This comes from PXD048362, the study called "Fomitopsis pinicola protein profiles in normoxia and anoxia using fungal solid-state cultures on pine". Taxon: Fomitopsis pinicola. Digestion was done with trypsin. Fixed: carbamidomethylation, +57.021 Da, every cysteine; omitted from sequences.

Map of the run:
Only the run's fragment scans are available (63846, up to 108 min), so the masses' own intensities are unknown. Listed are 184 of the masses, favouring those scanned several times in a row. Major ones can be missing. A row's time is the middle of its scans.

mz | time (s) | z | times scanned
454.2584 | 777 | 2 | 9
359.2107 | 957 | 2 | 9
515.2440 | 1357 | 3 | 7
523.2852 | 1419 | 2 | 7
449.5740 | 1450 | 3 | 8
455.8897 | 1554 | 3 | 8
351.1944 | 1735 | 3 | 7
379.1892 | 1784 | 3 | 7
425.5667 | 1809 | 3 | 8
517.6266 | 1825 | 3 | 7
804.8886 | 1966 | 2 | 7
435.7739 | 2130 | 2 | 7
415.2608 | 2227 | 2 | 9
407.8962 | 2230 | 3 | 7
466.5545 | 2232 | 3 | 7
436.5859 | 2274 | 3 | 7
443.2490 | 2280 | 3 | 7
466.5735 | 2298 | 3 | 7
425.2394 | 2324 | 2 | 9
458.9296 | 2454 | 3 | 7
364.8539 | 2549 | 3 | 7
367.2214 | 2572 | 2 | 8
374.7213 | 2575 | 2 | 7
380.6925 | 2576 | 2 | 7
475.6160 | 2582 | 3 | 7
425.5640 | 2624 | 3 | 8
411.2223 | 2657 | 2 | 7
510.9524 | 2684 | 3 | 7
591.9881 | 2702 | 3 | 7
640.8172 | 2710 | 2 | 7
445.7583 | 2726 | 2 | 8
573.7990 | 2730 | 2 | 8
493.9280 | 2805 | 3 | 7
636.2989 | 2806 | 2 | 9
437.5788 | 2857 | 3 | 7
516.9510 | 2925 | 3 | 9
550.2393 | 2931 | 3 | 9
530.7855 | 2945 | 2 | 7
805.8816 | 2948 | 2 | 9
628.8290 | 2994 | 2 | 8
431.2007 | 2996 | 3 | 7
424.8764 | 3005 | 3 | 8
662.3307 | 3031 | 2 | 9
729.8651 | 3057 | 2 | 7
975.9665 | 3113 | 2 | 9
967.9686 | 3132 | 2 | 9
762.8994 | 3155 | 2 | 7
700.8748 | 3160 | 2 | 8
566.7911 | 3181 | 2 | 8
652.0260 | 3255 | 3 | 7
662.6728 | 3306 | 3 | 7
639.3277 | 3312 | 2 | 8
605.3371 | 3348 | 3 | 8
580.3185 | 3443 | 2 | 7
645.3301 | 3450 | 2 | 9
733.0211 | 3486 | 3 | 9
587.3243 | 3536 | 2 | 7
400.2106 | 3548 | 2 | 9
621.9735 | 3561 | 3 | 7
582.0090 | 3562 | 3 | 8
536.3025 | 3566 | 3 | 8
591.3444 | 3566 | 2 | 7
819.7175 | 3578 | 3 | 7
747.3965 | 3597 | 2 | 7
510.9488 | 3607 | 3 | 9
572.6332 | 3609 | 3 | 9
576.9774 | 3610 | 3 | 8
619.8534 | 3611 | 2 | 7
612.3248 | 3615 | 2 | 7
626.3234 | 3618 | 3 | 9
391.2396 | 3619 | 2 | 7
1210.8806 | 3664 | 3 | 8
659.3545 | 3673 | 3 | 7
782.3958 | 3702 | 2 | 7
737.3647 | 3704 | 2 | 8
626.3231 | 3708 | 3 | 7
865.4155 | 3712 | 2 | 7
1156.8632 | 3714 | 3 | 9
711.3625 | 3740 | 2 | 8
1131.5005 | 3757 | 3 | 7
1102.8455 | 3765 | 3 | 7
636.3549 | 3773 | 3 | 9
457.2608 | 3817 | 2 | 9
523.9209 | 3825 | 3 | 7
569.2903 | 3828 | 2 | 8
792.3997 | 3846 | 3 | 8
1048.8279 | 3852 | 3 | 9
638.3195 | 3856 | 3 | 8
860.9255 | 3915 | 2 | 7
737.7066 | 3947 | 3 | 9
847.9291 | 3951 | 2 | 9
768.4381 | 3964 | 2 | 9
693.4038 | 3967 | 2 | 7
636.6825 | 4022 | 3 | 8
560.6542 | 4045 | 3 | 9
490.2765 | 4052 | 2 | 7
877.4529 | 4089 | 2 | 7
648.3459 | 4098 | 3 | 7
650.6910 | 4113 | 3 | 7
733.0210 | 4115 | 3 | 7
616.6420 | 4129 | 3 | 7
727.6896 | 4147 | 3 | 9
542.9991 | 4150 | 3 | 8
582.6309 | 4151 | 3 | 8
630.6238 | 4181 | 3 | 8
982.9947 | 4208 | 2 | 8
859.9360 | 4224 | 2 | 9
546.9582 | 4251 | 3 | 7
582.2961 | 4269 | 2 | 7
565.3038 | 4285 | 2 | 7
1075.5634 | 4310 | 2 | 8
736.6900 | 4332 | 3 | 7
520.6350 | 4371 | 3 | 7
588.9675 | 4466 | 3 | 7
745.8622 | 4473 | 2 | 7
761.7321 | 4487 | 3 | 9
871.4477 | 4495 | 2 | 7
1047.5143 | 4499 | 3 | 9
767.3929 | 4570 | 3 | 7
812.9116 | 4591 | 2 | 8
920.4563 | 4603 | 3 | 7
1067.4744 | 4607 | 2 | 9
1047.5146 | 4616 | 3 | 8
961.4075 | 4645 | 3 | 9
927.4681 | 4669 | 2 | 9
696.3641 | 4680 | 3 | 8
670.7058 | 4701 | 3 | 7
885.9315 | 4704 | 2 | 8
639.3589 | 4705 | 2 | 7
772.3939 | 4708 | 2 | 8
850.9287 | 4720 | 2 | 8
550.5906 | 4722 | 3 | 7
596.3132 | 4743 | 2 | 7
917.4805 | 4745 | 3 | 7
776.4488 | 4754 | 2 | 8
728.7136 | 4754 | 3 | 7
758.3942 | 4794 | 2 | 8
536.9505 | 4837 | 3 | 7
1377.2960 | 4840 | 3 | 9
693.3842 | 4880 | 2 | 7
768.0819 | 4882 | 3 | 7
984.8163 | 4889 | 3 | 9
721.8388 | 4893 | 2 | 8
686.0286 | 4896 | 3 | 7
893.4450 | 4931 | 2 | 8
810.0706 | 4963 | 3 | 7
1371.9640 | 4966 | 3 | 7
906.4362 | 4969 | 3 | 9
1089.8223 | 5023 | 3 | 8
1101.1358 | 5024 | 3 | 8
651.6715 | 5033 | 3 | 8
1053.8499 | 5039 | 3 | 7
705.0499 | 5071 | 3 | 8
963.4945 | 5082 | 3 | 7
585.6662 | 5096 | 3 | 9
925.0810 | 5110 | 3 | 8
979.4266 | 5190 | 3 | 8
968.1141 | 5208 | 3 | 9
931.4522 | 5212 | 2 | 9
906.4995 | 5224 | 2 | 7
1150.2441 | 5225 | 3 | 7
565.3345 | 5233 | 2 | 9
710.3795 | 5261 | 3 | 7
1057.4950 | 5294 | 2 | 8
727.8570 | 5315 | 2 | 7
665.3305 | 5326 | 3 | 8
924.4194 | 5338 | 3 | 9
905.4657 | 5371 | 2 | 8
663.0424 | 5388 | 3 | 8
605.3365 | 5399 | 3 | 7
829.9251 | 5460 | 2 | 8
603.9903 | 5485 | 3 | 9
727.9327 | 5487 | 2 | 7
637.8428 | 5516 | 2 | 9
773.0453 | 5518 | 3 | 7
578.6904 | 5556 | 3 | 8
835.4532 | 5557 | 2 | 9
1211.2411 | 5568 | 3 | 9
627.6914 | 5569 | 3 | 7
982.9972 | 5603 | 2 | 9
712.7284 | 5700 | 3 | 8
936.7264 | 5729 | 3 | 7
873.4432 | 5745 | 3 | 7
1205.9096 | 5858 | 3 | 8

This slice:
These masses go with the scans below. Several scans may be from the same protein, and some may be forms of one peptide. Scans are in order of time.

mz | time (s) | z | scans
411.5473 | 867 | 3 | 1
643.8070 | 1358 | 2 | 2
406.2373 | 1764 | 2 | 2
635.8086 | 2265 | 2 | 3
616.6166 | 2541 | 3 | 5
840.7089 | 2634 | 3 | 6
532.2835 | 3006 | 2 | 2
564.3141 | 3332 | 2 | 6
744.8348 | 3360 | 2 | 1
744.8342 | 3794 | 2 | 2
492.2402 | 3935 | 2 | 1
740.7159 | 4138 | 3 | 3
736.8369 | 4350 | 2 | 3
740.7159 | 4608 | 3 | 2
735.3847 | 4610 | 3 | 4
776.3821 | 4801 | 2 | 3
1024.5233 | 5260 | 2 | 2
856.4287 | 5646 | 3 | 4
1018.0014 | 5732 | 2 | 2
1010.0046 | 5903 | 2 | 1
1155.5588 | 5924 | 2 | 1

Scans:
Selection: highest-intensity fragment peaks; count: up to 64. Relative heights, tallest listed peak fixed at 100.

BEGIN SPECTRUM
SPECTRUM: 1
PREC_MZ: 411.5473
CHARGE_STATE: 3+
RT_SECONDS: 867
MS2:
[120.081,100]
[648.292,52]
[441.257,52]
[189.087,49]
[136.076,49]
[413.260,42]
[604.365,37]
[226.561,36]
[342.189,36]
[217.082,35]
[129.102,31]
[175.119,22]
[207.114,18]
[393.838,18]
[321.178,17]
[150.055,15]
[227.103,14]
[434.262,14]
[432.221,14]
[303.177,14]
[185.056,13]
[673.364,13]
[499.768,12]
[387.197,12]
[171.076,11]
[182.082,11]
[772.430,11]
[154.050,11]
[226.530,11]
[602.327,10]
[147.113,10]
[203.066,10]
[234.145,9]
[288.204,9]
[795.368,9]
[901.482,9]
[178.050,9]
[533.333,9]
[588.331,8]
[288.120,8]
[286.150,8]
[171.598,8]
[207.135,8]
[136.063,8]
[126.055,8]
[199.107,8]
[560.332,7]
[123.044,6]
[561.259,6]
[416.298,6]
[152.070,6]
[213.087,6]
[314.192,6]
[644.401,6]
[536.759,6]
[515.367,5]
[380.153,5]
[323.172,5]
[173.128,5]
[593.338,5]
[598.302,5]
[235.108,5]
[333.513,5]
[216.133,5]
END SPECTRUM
Fragment annotation:
- 136.08: imm. Y
- 175.12: y1
- 207.11: a2
- 235.11: b2
- 333.51: y9^3
- 387.20: y3
- 499.77: y9^2
- 602.33: y5
- 673.36: y6
- 772.43: y7
- 901.48: y8
ID: YAPEVASKPDR, probability 99%
Protein: C2H2-type domain-containing protein (FOMPIDRAFT_1022699, S8FX19, Fomitopsis schrenkii)
Probably mixed in: SEAVLSSK (2+, m/z 410.72): y1 147.11, b2 217.08, y2 234.15, b3 288.12, y3 321.18, y4 434.26, y5 533.33, y6 604.37

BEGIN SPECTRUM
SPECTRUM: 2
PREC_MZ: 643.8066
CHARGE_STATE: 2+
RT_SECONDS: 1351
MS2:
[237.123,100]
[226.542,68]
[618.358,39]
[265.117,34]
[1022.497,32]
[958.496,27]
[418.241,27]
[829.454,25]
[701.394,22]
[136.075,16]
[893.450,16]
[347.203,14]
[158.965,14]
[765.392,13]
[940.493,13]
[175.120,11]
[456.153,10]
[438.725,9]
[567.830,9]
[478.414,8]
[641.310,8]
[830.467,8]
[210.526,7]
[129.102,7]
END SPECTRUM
Fragment annotation:
- 136.08: imm. Y
- 175.12: y1
- 237.12: a2
- 265.12: b2
- 347.20: y3
- 418.24: y4
- 618.36: y6
- 701.39: y7-CH4SO
- 765.39: y7
- 829.45: y8-CH4SO
- 893.45: y8
- 958.50: y9-CH4SO
- 1022.50: y9
ID: TYEQM(ox)SLATAR, probability 99%
Protein: Gylcosyl hydrolase 115 C-terminal domain-containing protein (FOMPIDRAFT_1061103, S8E281, Fomitopsis schrenkii)

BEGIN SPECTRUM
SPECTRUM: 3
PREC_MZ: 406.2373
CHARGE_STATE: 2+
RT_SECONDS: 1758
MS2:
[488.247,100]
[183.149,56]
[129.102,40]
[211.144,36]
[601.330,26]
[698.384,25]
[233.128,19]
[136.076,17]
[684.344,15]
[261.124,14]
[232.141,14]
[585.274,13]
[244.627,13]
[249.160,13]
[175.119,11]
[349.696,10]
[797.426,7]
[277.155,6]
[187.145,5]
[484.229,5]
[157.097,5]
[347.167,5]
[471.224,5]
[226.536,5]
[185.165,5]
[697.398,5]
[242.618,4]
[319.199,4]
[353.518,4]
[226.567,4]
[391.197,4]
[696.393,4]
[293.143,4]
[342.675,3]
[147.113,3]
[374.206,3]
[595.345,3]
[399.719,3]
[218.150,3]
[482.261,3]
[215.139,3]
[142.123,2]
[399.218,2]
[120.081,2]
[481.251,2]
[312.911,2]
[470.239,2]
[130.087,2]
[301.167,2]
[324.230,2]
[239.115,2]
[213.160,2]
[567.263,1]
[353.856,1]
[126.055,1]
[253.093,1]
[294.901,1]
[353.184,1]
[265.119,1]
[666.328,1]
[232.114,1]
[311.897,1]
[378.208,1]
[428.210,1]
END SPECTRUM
Fragment annotation:
- 175.12: y1
- 183.15: a2
- 211.14: b2
- 244.63: y4^2
- 301.17: y5^2
- 324.23: b3
- 349.70: y6^2
- 391.20: y3
- 470.24: y4-H2O
- 471.22: y4-NH3
- 488.25: y4
- 601.33: y5
- 698.38: y6
ID: LPLPSER, probability 98%
Protein: Gylcosyl hydrolase 115 C-terminal domain-containing protein (FOMPIDRAFT_1061103, S8E281, Fomitopsis schrenkii)
Probably mixed in: GVPYIVTHDGR (3+, m/z 405.22): b2 157.10, y2 232.14, y3 347.17, y4 484.23, y5 585.27, y6 684.34, y7 797.43

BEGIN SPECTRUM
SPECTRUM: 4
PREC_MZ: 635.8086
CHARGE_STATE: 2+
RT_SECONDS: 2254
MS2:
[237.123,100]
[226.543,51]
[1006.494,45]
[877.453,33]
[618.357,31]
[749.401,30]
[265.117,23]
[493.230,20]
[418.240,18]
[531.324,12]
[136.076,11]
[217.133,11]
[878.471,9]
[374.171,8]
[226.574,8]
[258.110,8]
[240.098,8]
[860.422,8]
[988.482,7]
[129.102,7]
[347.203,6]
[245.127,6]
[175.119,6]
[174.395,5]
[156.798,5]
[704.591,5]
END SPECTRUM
Compared with scan 2, the neutral mass is about 16.00 Da lighter. The peaks in common include scan 2's b2, y1, y3, y4 and y6. Shifted by that mass: that scan's y7 to 749.40, y8 to 877.45, y9 to 1006.49.
Fragment annotation:
- 136.08: imm. Y
- 175.12: y1
- 237.12: a2
- 240.10: int(EQ-H2O)
- 258.11: int(EQ)
- 265.12: b2
- 347.20: y3
- 418.24: y4
- 531.32: y5
- 618.36: y6
- 749.40: y7
- 860.42: y8-NH3
- 877.45: y8
- 988.48: y9-H2O
- 1006.49: y9
ID: TYEQMSLATAR, probability 99%
Protein: Gylcosyl hydrolase 115 C-terminal domain-containing protein (FOMPIDRAFT_1061103, S8E281, Fomitopsis schrenkii)

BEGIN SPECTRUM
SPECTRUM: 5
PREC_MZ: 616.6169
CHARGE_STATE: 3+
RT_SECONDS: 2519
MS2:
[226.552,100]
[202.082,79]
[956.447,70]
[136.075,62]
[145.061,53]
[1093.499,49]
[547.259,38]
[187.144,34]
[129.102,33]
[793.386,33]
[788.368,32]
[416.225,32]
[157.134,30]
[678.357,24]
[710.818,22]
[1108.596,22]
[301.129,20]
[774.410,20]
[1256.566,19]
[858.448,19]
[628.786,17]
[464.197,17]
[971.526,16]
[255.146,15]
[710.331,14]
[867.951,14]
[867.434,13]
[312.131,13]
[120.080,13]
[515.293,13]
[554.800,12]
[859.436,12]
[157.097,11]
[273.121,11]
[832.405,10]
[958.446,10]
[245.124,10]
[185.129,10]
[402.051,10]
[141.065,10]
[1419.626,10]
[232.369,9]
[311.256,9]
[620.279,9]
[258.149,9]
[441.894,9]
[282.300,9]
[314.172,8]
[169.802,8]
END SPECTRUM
Fragment annotation:
- 129.10: int(GV-CO)
- 136.08: imm. Y
- 145.06: b2
- 157.10: int(GV)
- 202.08: b3
- 245.12: a4
- 255.15: y2-NH3
- 258.15: y5^2
- 273.12: b4
- 301.13: int(YH)
- 312.13: b5-H2O
- 416.23: y4
- 515.29: y5
- 547.26: y9^2
- 620.28: y10-NH3^2
- 628.79: y10^2
- 678.36: y6
- 710.33: y11^2
- 788.37: y13^2
- 793.39: y7
- 956.45: y8
- 1093.50: y9
- 1256.57: y10
- 1419.63: y11
ID: SGGAGVYYHYDYVGSPR, probability 99%
Protein: Gylcosyl hydrolase 115 C-terminal domain-containing protein (FOMPIDRAFT_1061103, S8E281, Fomitopsis schrenkii)

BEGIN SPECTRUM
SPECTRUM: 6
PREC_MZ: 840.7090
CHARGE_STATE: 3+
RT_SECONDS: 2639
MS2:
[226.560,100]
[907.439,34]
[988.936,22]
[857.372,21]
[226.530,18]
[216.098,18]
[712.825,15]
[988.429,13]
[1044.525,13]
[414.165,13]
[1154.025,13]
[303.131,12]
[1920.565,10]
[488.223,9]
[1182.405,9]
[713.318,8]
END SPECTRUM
Fragment annotation:
- 216.10: b2
- 303.13: b3
- 414.17: b4-H2O
- 712.83: y12^2
- 857.37: y15^2
- 988.43: y17^2
- 988.94: y17^2 13C
- 1044.53: y9
ID: TNSEIYVSSDGCYHGSPTVQYR, probability 90%
Protein: Gylcosyl hydrolase 115 C-terminal domain-containing protein (FOMPIDRAFT_1061103, S8E281, Fomitopsis schrenkii)

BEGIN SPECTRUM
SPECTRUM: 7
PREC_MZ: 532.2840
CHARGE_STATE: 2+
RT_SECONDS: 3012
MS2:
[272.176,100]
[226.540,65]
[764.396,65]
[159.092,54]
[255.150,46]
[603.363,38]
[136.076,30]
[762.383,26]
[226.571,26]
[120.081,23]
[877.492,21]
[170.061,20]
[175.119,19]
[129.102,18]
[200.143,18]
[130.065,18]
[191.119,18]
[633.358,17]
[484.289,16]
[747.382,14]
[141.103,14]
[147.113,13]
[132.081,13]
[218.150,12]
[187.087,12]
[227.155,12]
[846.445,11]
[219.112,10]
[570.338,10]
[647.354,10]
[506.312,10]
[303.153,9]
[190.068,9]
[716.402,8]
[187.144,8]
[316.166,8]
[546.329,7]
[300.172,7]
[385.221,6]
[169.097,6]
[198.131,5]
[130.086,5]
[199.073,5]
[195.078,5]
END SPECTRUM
Fragment annotation:
- 129.10: y1-H2O
- 130.09: y1-NH3
- 147.11: y1
- 159.09: imm. W
- 218.15: y2
- 272.18: a2
- 300.17: b2
- 546.33: y5
- 633.36: y6
- 747.38: y7-NH3
- 764.40: y7
- 877.49: y8
ID: WIMSSQLAK, probability 99%
Protein: Gylcosyl hydrolase 115 C-terminal domain-containing protein (FOMPIDRAFT_1061103, S8E281, Fomitopsis schrenkii)
Probably mixed in: RVEVYDTQPAFLR (3+, m/z 531.95): y1 175.12, b3 385.22, b4 484.29, y4 506.31, y5 603.36, b5 647.35, b6 762.38

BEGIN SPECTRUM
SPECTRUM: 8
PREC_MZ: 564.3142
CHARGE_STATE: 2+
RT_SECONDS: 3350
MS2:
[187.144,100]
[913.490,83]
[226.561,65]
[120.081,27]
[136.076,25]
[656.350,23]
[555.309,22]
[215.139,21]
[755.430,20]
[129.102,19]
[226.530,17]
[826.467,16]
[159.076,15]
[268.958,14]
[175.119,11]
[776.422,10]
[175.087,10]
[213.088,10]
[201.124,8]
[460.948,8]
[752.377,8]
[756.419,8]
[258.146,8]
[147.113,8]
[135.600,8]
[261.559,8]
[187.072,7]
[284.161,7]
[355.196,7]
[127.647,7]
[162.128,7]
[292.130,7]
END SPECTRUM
Fragment annotation:
- 159.08: int(SA)
- 175.12: y1
- 187.14: a2
- 201.12: int(LS)
- 215.14: b2
- 258.15: int(SAV)
- 284.16: b3-H2O
- 355.20: b4-H2O
- 555.31: y4
- 656.35: y5
- 755.43: y6
- 826.47: y7
- 913.49: y8
ID: TLSAVTPWPR, probability 99%
Protein: Gylcosyl hydrolase 115 C-terminal domain-containing protein (FOMPIDRAFT_1061103, S8E281, Fomitopsis schrenkii)

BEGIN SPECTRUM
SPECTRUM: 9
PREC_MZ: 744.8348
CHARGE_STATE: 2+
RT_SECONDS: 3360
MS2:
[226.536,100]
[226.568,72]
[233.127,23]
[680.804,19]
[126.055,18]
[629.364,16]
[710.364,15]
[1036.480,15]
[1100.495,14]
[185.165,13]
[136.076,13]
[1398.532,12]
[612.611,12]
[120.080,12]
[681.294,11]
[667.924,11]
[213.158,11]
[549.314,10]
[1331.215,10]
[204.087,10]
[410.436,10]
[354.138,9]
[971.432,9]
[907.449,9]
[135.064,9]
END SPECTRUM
Fragment annotation:
- 120.08: imm. F
- 136.08: imm. Y
- 680.80: y11^2
- 710.36: y6
- 907.45: y8-CH4SO
- 971.43: y8
- 1100.50: y9
ID: GAPYENM(ox)FTVGMR, probability 90%
Protein: Gylcosyl hydrolase 115 C-terminal domain-containing protein (FOMPIDRAFT_1061103, S8E281, Fomitopsis schrenkii)

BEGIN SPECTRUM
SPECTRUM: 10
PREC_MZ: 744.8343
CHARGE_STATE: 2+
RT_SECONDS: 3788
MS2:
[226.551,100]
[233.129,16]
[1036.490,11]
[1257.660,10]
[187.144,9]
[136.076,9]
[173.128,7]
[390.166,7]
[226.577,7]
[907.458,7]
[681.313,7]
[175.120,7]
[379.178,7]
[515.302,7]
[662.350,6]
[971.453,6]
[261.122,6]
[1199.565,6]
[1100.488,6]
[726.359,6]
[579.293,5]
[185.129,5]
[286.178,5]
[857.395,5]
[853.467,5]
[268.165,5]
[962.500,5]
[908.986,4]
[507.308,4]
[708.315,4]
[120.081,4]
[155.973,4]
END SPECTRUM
Fragment annotation:
- 120.08: imm. F
- 136.08: imm. Y
- 175.12: y1
- 379.18: y3
- 579.29: y5
- 726.36: y6
- 857.40: y7
- 971.45: y8
- 1036.49: y9-CH4SO
- 1100.49: y9
ID: GAPYENMFTVGM(ox)R, probability 99%
Protein: Gylcosyl hydrolase 115 C-terminal domain-containing protein (FOMPIDRAFT_1061103, S8E281, Fomitopsis schrenkii)

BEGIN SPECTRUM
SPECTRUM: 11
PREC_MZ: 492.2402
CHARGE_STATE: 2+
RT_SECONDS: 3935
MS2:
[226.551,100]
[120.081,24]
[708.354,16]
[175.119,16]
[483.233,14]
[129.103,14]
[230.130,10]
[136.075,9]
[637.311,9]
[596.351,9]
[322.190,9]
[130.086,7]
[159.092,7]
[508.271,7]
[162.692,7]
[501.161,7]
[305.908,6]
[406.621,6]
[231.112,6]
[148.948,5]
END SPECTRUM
Fragment annotation:
- 120.08: imm. F
- 159.09: imm. W
- 175.12: y1
- 322.19: y2
- 483.23: p-H2O^2
- 508.27: y3
- 637.31: y4
- 708.35: y5
ID: QFAEWFR, probability 99%
Protein: C2H2-type domain-containing protein (FOMPIDRAFT_1022699, S8FX19, Fomitopsis schrenkii)

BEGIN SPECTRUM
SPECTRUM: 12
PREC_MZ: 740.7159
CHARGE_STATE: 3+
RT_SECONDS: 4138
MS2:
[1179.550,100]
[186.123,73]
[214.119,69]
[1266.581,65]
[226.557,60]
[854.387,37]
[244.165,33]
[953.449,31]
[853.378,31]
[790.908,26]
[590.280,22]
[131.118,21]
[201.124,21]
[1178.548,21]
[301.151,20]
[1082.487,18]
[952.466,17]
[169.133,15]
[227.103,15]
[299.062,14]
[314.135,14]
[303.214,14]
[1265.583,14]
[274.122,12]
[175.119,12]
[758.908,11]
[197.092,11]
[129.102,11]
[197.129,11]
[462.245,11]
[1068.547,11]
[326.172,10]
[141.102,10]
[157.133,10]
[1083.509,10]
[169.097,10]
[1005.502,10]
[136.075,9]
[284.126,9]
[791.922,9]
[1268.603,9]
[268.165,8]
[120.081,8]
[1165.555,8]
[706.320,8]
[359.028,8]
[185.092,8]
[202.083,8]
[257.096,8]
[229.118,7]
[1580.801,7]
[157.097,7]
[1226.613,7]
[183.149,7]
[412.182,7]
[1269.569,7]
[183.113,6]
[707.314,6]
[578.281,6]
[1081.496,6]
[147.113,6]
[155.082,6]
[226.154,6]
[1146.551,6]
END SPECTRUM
Fragment annotation:
- 136.08: imm. Y
- 175.12: y1
- 201.12: a2
- 229.12: b2
- 303.21: y2
- 412.18: b4-H2O
- 758.91: y15-CH4SO^2
- 790.91: y15^2
- 1068.55: y9
- 1226.61: y11
- 1580.80: y15
ID: EVSNPLPGISSAYVM(ox)IGADKR, probability 90%
Protein: Gylcosyl hydrolase 115 C-terminal domain-containing protein (FOMPIDRAFT_1061103, S8E281, Fomitopsis schrenkii)
Probably mixed in: NVSPEVFEDTWR (2+, m/z 739.85): b2 214.12, b3 301.15, y3 462.25, y5 706.32, y6 853.38, y8 1081.50, y9 1178.55, y10 1265.58

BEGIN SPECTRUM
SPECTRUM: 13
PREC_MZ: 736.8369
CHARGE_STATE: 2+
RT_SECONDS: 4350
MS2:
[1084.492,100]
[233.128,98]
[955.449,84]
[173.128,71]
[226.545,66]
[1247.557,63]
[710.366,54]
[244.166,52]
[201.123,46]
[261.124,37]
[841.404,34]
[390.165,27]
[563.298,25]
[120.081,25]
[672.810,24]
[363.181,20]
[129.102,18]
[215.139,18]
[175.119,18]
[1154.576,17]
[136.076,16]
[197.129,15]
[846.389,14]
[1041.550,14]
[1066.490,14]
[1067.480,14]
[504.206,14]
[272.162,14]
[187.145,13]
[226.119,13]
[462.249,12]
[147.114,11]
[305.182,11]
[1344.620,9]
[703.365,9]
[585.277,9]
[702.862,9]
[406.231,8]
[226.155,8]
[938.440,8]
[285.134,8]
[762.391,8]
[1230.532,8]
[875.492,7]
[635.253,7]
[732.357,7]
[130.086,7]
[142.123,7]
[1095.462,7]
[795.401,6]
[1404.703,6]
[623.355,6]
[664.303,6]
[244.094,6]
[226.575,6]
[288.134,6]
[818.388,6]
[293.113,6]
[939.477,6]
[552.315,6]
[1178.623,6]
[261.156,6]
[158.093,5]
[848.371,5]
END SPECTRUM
Relative to scan 10, this peptide measures about 15.99 Da lighter. Shared peaks include that scan's y1. Shifted by that mass: scan 10's y3 to 363.18, y5 to 563.30, y6 to 710.37, y7 to 841.40, y8 to 955.45.
Fragment annotation:
- 120.08: imm. F
- 136.08: imm. Y
- 158.09: y1-NH3
- 173.13: int(TV-CO)
- 175.12: y1
- 201.12: int(TV)
- 226.12: b3
- 233.13: int(PY-CO)
- 244.09: int(EN)
- 261.12: int(PY)
- 293.11: int(YE)
- 363.18: y3
- 390.17: int(PYE)
- 462.25: y4
- 504.21: int(PYEN)
- 563.30: y5
- 635.25: int(PYENM)
- 672.81: y11^2
- 710.37: y6
- 841.40: y7
- 955.45: y8
- 1066.49: y9-H2O
- 1084.49: y9
- 1230.53: y10-NH3
- 1247.56: y10
- 1344.62: y11
ID: GAPYENMFTVGMR, probability 99%
Protein: Gylcosyl hydrolase 115 C-terminal domain-containing protein (FOMPIDRAFT_1061103, S8E281, Fomitopsis schrenkii)

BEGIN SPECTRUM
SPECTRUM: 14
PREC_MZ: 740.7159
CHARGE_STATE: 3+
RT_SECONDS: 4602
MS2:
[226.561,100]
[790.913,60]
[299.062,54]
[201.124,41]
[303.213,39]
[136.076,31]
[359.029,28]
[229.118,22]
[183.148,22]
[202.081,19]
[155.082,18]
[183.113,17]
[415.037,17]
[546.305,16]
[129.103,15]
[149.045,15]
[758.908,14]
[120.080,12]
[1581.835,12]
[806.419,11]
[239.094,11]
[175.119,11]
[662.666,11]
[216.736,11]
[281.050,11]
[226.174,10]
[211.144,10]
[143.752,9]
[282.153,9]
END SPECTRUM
The same precursor as scan 12, but 8 min later. The peaks in common include scan 12's b2, y1, y2 and y15^2.
Fragment annotation:
- 136.08: imm. Y
- 175.12: y1
- 201.12: a2
- 229.12: b2
- 303.21: y2
- 546.31: y5
- 758.91: y15-CH4SO^2
- 790.91: y15^2
- 806.42: y7
ID: EVSNPLPGISSAYVM(ox)IGADKR, probability 90%
Protein: Gylcosyl hydrolase 115 C-terminal domain-containing protein (FOMPIDRAFT_1061103, S8E281, Fomitopsis schrenkii)

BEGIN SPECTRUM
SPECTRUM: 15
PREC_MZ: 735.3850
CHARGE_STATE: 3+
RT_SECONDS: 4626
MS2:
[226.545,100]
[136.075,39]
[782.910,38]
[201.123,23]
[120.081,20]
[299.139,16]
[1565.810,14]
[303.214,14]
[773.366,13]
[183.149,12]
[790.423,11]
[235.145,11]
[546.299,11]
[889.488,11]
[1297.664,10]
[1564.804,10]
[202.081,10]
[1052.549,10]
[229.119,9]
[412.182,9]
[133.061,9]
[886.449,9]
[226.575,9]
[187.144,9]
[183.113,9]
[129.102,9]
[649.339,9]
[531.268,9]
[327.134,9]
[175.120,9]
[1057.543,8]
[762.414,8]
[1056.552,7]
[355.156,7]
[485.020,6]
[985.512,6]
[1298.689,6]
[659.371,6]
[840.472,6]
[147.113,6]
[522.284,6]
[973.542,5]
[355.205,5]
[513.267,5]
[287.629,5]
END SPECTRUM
Against scan 12, this peptide measures about 15.99 Da lighter. Shared peaks include that scan's b2, y1 and y2. Moved by the same mass, divided by the ion's charge: scan 12's y9 to 1052.55, y15 to 1564.80, y15^2 to 782.91.
Fragment annotation:
- 136.08: imm. Y
- 175.12: y1
- 201.12: a2
- 229.12: b2
- 303.21: y2
- 412.18: b4-H2O
- 513.27: int(PGISSA)
- 546.30: y5
- 649.34: y12^2
- 659.37: y6
- 782.91: y15^2
- 790.42: y7
- 889.49: y8
- 1052.55: y9
- 1297.66: y12
- 1564.80: y15
- 1565.81: y15 13C
ID: EVSNPLPGISSAYVMIGADKR, probability 99%
Protein: Gylcosyl hydrolase 115 C-terminal domain-containing protein (FOMPIDRAFT_1061103, S8E281, Fomitopsis schrenkii)

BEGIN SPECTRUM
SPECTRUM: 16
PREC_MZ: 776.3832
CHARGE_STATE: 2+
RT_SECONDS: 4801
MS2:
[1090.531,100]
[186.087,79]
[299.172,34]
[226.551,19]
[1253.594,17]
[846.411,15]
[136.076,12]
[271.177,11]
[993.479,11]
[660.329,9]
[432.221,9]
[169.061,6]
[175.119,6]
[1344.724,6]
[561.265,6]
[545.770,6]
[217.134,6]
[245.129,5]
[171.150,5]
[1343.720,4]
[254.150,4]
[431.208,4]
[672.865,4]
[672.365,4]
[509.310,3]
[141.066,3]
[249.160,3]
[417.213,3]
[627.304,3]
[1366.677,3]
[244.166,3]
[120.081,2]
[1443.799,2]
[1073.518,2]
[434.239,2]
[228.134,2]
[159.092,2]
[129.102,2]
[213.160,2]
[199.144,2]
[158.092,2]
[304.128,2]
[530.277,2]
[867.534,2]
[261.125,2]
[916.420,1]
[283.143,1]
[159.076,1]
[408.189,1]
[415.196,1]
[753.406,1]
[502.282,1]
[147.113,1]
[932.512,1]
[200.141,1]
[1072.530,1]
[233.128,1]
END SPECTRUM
Fragment annotation:
- 120.08: imm. F
- 136.08: imm. Y
- 158.09: a2
- 159.09: imm. W
- 169.06: b2-NH3
- 175.12: y1
- 186.09: b2
- 200.14: int(NI-CO)
- 217.13: int(PF-CO)
- 228.13: int(NI)
- 233.13: int(YP-CO)
- 245.13: int(PF)
- 261.13: int(YP)
- 271.18: a3
- 299.17: b3
- 408.19: int(YPF)
- 415.20: y4-NH3
- 431.21: int(PFW)
- 432.22: y4
- 530.28: int(PFWV)
- 545.77: y9^2
- 561.27: y5
- 627.30: y10^2
- 660.33: y6
- 846.41: y7
- 993.48: y8
- 1072.53: y9-H2O
- 1090.53: y9
- 1253.59: y10
- 1366.68: y11
ID: ANIYPFWVEGAER, probability 99%
Protein: Gylcosyl hydrolase 115 C-terminal domain-containing protein (FOMPIDRAFT_1061103, S8E281, Fomitopsis schrenkii)

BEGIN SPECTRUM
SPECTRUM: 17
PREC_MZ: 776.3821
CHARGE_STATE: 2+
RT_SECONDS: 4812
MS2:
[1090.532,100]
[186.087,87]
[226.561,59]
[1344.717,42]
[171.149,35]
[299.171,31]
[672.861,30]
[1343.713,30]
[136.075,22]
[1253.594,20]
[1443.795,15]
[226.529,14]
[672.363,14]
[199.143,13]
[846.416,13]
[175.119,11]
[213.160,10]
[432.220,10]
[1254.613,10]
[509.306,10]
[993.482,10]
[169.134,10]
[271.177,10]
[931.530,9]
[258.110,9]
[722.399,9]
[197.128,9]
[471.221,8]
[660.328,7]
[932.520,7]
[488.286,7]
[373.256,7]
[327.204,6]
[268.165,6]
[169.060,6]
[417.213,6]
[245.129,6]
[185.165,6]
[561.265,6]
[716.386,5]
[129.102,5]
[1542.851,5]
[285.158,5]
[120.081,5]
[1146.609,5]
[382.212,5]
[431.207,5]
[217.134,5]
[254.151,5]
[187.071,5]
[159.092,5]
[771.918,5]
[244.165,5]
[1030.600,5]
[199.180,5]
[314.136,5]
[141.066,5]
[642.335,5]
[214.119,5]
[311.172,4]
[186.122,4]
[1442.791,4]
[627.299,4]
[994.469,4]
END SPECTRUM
Same precursor as scan 16 and at about the same time. The peaks in common include scan 16's y4, y5, y6, y7, y8, y9, y10 and y10^2.
Fragment annotation:
- 120.08: imm. F
- 136.08: imm. Y
- 159.09: imm. W
- 169.06: b2-NH3
- 175.12: y1
- 186.09: b2
- 187.07: int(EG)
- 217.13: int(PF-CO)
- 245.13: int(PF)
- 258.11: int(EGA)
- 271.18: a3
- 299.17: b3
- 431.21: int(PFW)
- 432.22: y4
- 561.27: y5
- 627.30: y10^2
- 660.33: y6
- 846.42: y7
- 993.48: y8
- 1090.53: y9
- 1253.59: y10
ID: ANIYPFWVEGAER, probability 99%
Protein: Gylcosyl hydrolase 115 C-terminal domain-containing protein (FOMPIDRAFT_1061103, S8E281, Fomitopsis schrenkii)
Probably mixed in: VVGEANVLVVPTDVSKLDDVVR (3+, m/z 775.10): b2 199.14, y3 373.26, y4 488.29, y12 1343.71, y13 1442.79

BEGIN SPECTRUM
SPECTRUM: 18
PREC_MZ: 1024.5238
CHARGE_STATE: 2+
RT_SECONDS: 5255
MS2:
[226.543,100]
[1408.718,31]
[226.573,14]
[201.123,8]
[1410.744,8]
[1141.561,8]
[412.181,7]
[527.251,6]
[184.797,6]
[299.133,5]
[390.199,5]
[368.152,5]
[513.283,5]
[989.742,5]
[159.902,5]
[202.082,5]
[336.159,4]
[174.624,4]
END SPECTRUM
Compared with scan 15, the neutral mass is about 156.10 Da lighter. Moved by the same mass: scan 15's y5 to 390.20 (y4 here), y12 to 1141.56 (y11 here), y15 to 1408.72 (y14 here).
Fragment annotation:
- 201.12: a2
- 299.13: int(SNP)
- 390.20: y4
- 412.18: b4-H2O
- 527.25: b5
- 1141.56: y11
- 1408.72: y14
ID: EVSNPLPGISSAYVMIGADK, probability 60%; none of these, probability 40%
Protein: Gylcosyl hydrolase 115 C-terminal domain-containing protein (FOMPIDRAFT_1061103, S8E281, Fomitopsis schrenkii), if the peptide is right

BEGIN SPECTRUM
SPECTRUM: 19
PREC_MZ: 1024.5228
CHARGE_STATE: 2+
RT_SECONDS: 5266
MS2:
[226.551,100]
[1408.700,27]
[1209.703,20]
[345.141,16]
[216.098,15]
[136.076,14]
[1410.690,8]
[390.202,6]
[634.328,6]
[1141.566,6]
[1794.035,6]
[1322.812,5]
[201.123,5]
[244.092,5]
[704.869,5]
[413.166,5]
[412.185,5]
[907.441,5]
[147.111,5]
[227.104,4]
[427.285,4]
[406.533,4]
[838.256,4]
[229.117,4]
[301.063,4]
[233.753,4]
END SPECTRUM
Relative to scan 15, the neutral mass is about 156.10 Da lighter. Recurring here: scan 15's b2. Shifted by that mass: that scan's y2 to 147.11 (y1 here), y5 to 390.20 (y4 here), y7 to 634.33 (y6 here), y12 to 1141.57 (y11 here), y15 to 1408.70 (y14 here).
Fragment annotation:
- 136.08: imm. Y
- 147.11: y1
- 201.12: a2
- 229.12: b2
- 390.20: y4
- 412.19: b4-H2O
- 413.17: b4-NH3
- 634.33: y6
- 704.87: y14^2
- 1141.57: y11
- 1408.70: y14
ID: EVSNPLPGISSAYVMIGADK, probability 90%
Protein: Gylcosyl hydrolase 115 C-terminal domain-containing protein (FOMPIDRAFT_1061103, S8E281, Fomitopsis schrenkii)

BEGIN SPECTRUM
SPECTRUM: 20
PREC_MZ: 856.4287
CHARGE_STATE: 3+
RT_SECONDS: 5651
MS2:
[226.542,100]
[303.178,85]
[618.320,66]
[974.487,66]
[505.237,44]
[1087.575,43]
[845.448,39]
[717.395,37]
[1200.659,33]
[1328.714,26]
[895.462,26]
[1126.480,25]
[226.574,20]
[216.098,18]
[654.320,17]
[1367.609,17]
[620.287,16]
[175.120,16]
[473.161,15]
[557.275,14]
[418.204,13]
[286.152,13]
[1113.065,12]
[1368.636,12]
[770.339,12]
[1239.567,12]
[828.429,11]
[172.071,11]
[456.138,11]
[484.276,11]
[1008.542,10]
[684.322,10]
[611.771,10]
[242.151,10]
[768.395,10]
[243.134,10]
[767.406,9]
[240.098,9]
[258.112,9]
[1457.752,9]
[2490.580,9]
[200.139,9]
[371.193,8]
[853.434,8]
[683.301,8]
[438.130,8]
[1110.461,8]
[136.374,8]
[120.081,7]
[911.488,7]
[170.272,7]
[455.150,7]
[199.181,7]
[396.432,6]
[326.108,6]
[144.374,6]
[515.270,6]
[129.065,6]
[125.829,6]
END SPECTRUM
Fragment annotation:
- 172.07: b2
- 175.12: y1
- 242.15: int(IQ)
- 243.13: int(LE)
- 286.15: y2-NH3
- 303.18: y2
- 326.11: b4-H2O
- 371.19: int(LEQ)
- 418.20: y3
- 455.15: b5-H2O
- 456.14: b5-NH3
- 473.16: b5
- 484.28: int(QLLE)
- 505.24: y4
- 618.32: y5
- 683.30: b7
- 717.40: y6
- 770.34: b8
- 828.43: y7-NH3
- 845.45: y7
- 974.49: y8
- 1087.58: y9
- 1126.48: b12
- 1200.66: y10
- 1239.57: b13
- 1328.71: y11
- 1367.61: b14
ID: GNGDEPLSGGQNIQLLEQVISDQR, probability 99%
Protein: Gylcosyl hydrolase 115 C-terminal domain-containing protein (FOMPIDRAFT_1061103, S8E281, Fomitopsis schrenkii)

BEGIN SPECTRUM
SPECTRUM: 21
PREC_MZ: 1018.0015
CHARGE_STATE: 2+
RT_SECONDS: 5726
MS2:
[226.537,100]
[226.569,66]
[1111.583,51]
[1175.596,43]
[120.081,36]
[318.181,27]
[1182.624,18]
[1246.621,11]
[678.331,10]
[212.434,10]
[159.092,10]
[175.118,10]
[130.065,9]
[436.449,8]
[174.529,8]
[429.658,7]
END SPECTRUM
Fragment annotation:
- 120.08: imm. F
- 159.09: imm. W
- 175.12: y1
- 318.18: b3
- 678.33: y5
- 1111.58: y10-CH4SO
- 1175.60: y10
- 1182.62: y11-CH4SO
- 1246.62: y11
ID: GIFLNDEAPALTDWAM(ox)VR, probability 90%
Protein: Gylcosyl hydrolase 115 C-terminal domain-containing protein (FOMPIDRAFT_1061103, S8E281, Fomitopsis schrenkii)

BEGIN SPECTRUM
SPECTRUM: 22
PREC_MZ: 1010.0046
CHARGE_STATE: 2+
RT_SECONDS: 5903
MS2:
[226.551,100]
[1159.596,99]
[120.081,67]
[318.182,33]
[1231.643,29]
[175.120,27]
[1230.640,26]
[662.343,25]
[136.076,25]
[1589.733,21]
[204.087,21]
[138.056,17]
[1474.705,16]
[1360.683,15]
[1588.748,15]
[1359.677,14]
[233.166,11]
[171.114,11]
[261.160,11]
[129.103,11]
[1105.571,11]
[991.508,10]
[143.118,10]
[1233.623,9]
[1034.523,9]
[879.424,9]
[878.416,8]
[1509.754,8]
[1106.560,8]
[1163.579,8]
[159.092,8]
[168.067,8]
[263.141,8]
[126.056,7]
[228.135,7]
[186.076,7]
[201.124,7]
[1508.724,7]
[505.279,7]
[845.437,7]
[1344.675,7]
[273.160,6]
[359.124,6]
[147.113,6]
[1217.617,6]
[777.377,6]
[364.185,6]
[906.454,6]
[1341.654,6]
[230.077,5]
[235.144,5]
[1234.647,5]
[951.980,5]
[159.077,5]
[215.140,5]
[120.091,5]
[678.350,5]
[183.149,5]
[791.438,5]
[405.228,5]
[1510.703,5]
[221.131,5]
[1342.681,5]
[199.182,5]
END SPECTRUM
Compared with scan 21, this peptide measures about 15.99 Da lighter. Recurring here: that scan's b3 and y1. Moved by the same mass: that scan's y5 to 662.34, y10 to 1159.60, y11 to 1230.64.
Fragment annotation:
- 120.08: imm. F
- 143.12: a2
- 159.09: imm. W
- 171.11: b2
- 175.12: y1
- 215.14: int(LT)
- 228.14: int(LN)
- 230.08: int(ND)
- 233.17: int(IF-CO)
- 261.16: int(IF)
- 318.18: b3
- 359.12: int(NDE)
- 405.23: y3
- 662.34: y5
- 777.38: y6
- 878.42: y7
- 879.42: y7 13C
- 991.51: y8
- 1159.60: y10
- 1230.64: y11
- 1231.64: y11 13C
- 1341.65: y12-H2O
- 1359.68: y12
- 1360.68: y12 13C
- 1474.71: y13
- 1588.75: y14
ID: GIFLNDEAPALTDWAMVR, probability 99%
Protein: Gylcosyl hydrolase 115 C-terminal domain-containing protein (FOMPIDRAFT_1061103, S8E281, Fomitopsis schrenkii)

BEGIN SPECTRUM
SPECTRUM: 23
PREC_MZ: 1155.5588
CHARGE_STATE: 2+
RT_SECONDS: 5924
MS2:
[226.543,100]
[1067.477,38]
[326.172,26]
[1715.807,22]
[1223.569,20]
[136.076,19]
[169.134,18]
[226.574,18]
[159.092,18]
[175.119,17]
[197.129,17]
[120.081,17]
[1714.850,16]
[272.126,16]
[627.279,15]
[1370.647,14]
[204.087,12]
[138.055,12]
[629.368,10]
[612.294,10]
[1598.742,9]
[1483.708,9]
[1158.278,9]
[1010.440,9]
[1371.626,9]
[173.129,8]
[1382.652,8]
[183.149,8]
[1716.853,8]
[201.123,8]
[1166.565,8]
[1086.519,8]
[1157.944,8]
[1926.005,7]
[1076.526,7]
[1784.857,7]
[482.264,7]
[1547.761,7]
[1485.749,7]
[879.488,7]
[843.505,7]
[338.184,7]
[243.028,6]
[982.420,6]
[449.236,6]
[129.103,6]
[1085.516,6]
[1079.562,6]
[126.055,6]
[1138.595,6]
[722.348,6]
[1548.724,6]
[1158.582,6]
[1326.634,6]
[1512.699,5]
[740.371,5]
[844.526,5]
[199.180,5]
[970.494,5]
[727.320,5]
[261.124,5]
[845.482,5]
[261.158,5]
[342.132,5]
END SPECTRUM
Fragment annotation:
- 120.08: imm. F
- 129.10: y1-H2O
- 136.08: imm. Y
- 159.09: imm. W
- 173.13: a2
- 201.12: b2
- 261.16: y2
- 326.17: int(PVE)
- 449.24: y4
- 612.29: y5
- 627.28: int(PVEWD)
- 727.32: y6
- 1010.44: y8
- 1067.48: y9
- 1166.57: y10
- 1223.57: y11
- 1370.65: y12
- 1483.71: y13
- 1598.74: y14
- 1784.86: y15
ID: SIPVEWDLFGVGPWDYSTNK, probability 99%
Protein: Gylcosyl hydrolase 115 C-terminal domain-containing protein (FOMPIDRAFT_1061103, S8E281, Fomitopsis schrenkii)

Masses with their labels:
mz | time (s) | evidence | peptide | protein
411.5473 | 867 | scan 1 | YAPEVASKPDR | C2H2-type domain-containing protein (S8FX19)
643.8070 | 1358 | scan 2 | TYEQM(ox)SLATAR | Gylcosyl hydrolase 115 C-terminal domain-containing protein (S8E281)
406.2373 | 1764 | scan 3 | LPLPSER | Gylcosyl hydrolase 115 C-terminal domain-containing protein (S8E281)
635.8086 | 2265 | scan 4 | TYEQMSLATAR | Gylcosyl hydrolase 115 C-terminal domain-containing protein (S8E281)
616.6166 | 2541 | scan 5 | SGGAGVYYHYDYVGSPR | Gylcosyl hydrolase 115 C-terminal domain-containing protein (S8E281)
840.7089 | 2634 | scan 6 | TNSEIYVSSDGCYHGSPTVQYR | Gylcosyl hydrolase 115 C-terminal domain-containing protein (S8E281)
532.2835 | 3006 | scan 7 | WIMSSQLAK | Gylcosyl hydrolase 115 C-terminal domain-containing protein (S8E281)
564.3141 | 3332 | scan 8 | TLSAVTPWPR | Gylcosyl hydrolase 115 C-terminal domain-containing protein (S8E281)
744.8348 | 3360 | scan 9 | GAPYENM(ox)FTVGMR | Gylcosyl hydrolase 115 C-terminal domain-containing protein (S8E281)
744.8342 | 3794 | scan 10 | GAPYENMFTVGM(ox)R | Gylcosyl hydrolase 115 C-terminal domain-containing protein (S8E281)
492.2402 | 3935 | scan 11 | QFAEWFR | C2H2-type domain-containing protein (S8FX19)
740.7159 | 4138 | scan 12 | EVSNPLPGISSAYVM(ox)IGADKR | Gylcosyl hydrolase 115 C-terminal domain-containing protein (S8E281)
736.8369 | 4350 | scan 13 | GAPYENMFTVGMR | Gylcosyl hydrolase 115 C-terminal domain-containing protein (S8E281)
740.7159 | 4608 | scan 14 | EVSNPLPGISSAYVM(ox)IGADKR | Gylcosyl hydrolase 115 C-terminal domain-containing protein (S8E281)
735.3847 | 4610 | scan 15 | EVSNPLPGISSAYVMIGADKR | Gylcosyl hydrolase 115 C-terminal domain-containing protein (S8E281)
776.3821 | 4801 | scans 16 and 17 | ANIYPFWVEGAER | Gylcosyl hydrolase 115 C-terminal domain-containing protein (S8E281)
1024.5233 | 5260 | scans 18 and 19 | EVSNPLPGISSAYVMIGADK | Gylcosyl hydrolase 115 C-terminal domain-containing protein (S8E281)
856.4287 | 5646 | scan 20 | GNGDEPLSGGQNIQLLEQVISDQR | Gylcosyl hydrolase 115 C-terminal domain-containing protein (S8E281)
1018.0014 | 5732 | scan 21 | GIFLNDEAPALTDWAM(ox)VR | Gylcosyl hydrolase 115 C-terminal domain-containing protein (S8E281)
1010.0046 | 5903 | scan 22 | GIFLNDEAPALTDWAMVR | Gylcosyl hydrolase 115 C-terminal domain-containing protein (S8E281)
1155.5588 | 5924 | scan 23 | SIPVEWDLFGVGPWDYSTNK | Gylcosyl hydrolase 115 C-terminal domain-containing protein (S8E281)

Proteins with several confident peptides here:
- Scans 1 and 11: 2 peptides of C2H2-type domain-containing protein (FOMPIDRAFT_1022699, S8FX19, Fomitopsis schrenkii). These scans cover residues 154-160 and 440-450 of its 910 residues.
- Scans 2, 3, 4, 5, 6, 7, 8, 9, 10, 12, 13, 14, 15, 16, 17, 19, 20, 21, 22 and 23: 13 peptides of Gylcosyl hydrolase 115 C-terminal domain-containing protein (FOMPIDRAFT_1061103, S8E281, Fomitopsis schrenkii). These scans cover residues 134-154, 182-221, 293-362, 416-422, 425-441, 445-464 and 855-864 of its 1001 residues. Scan 18 may belong here too.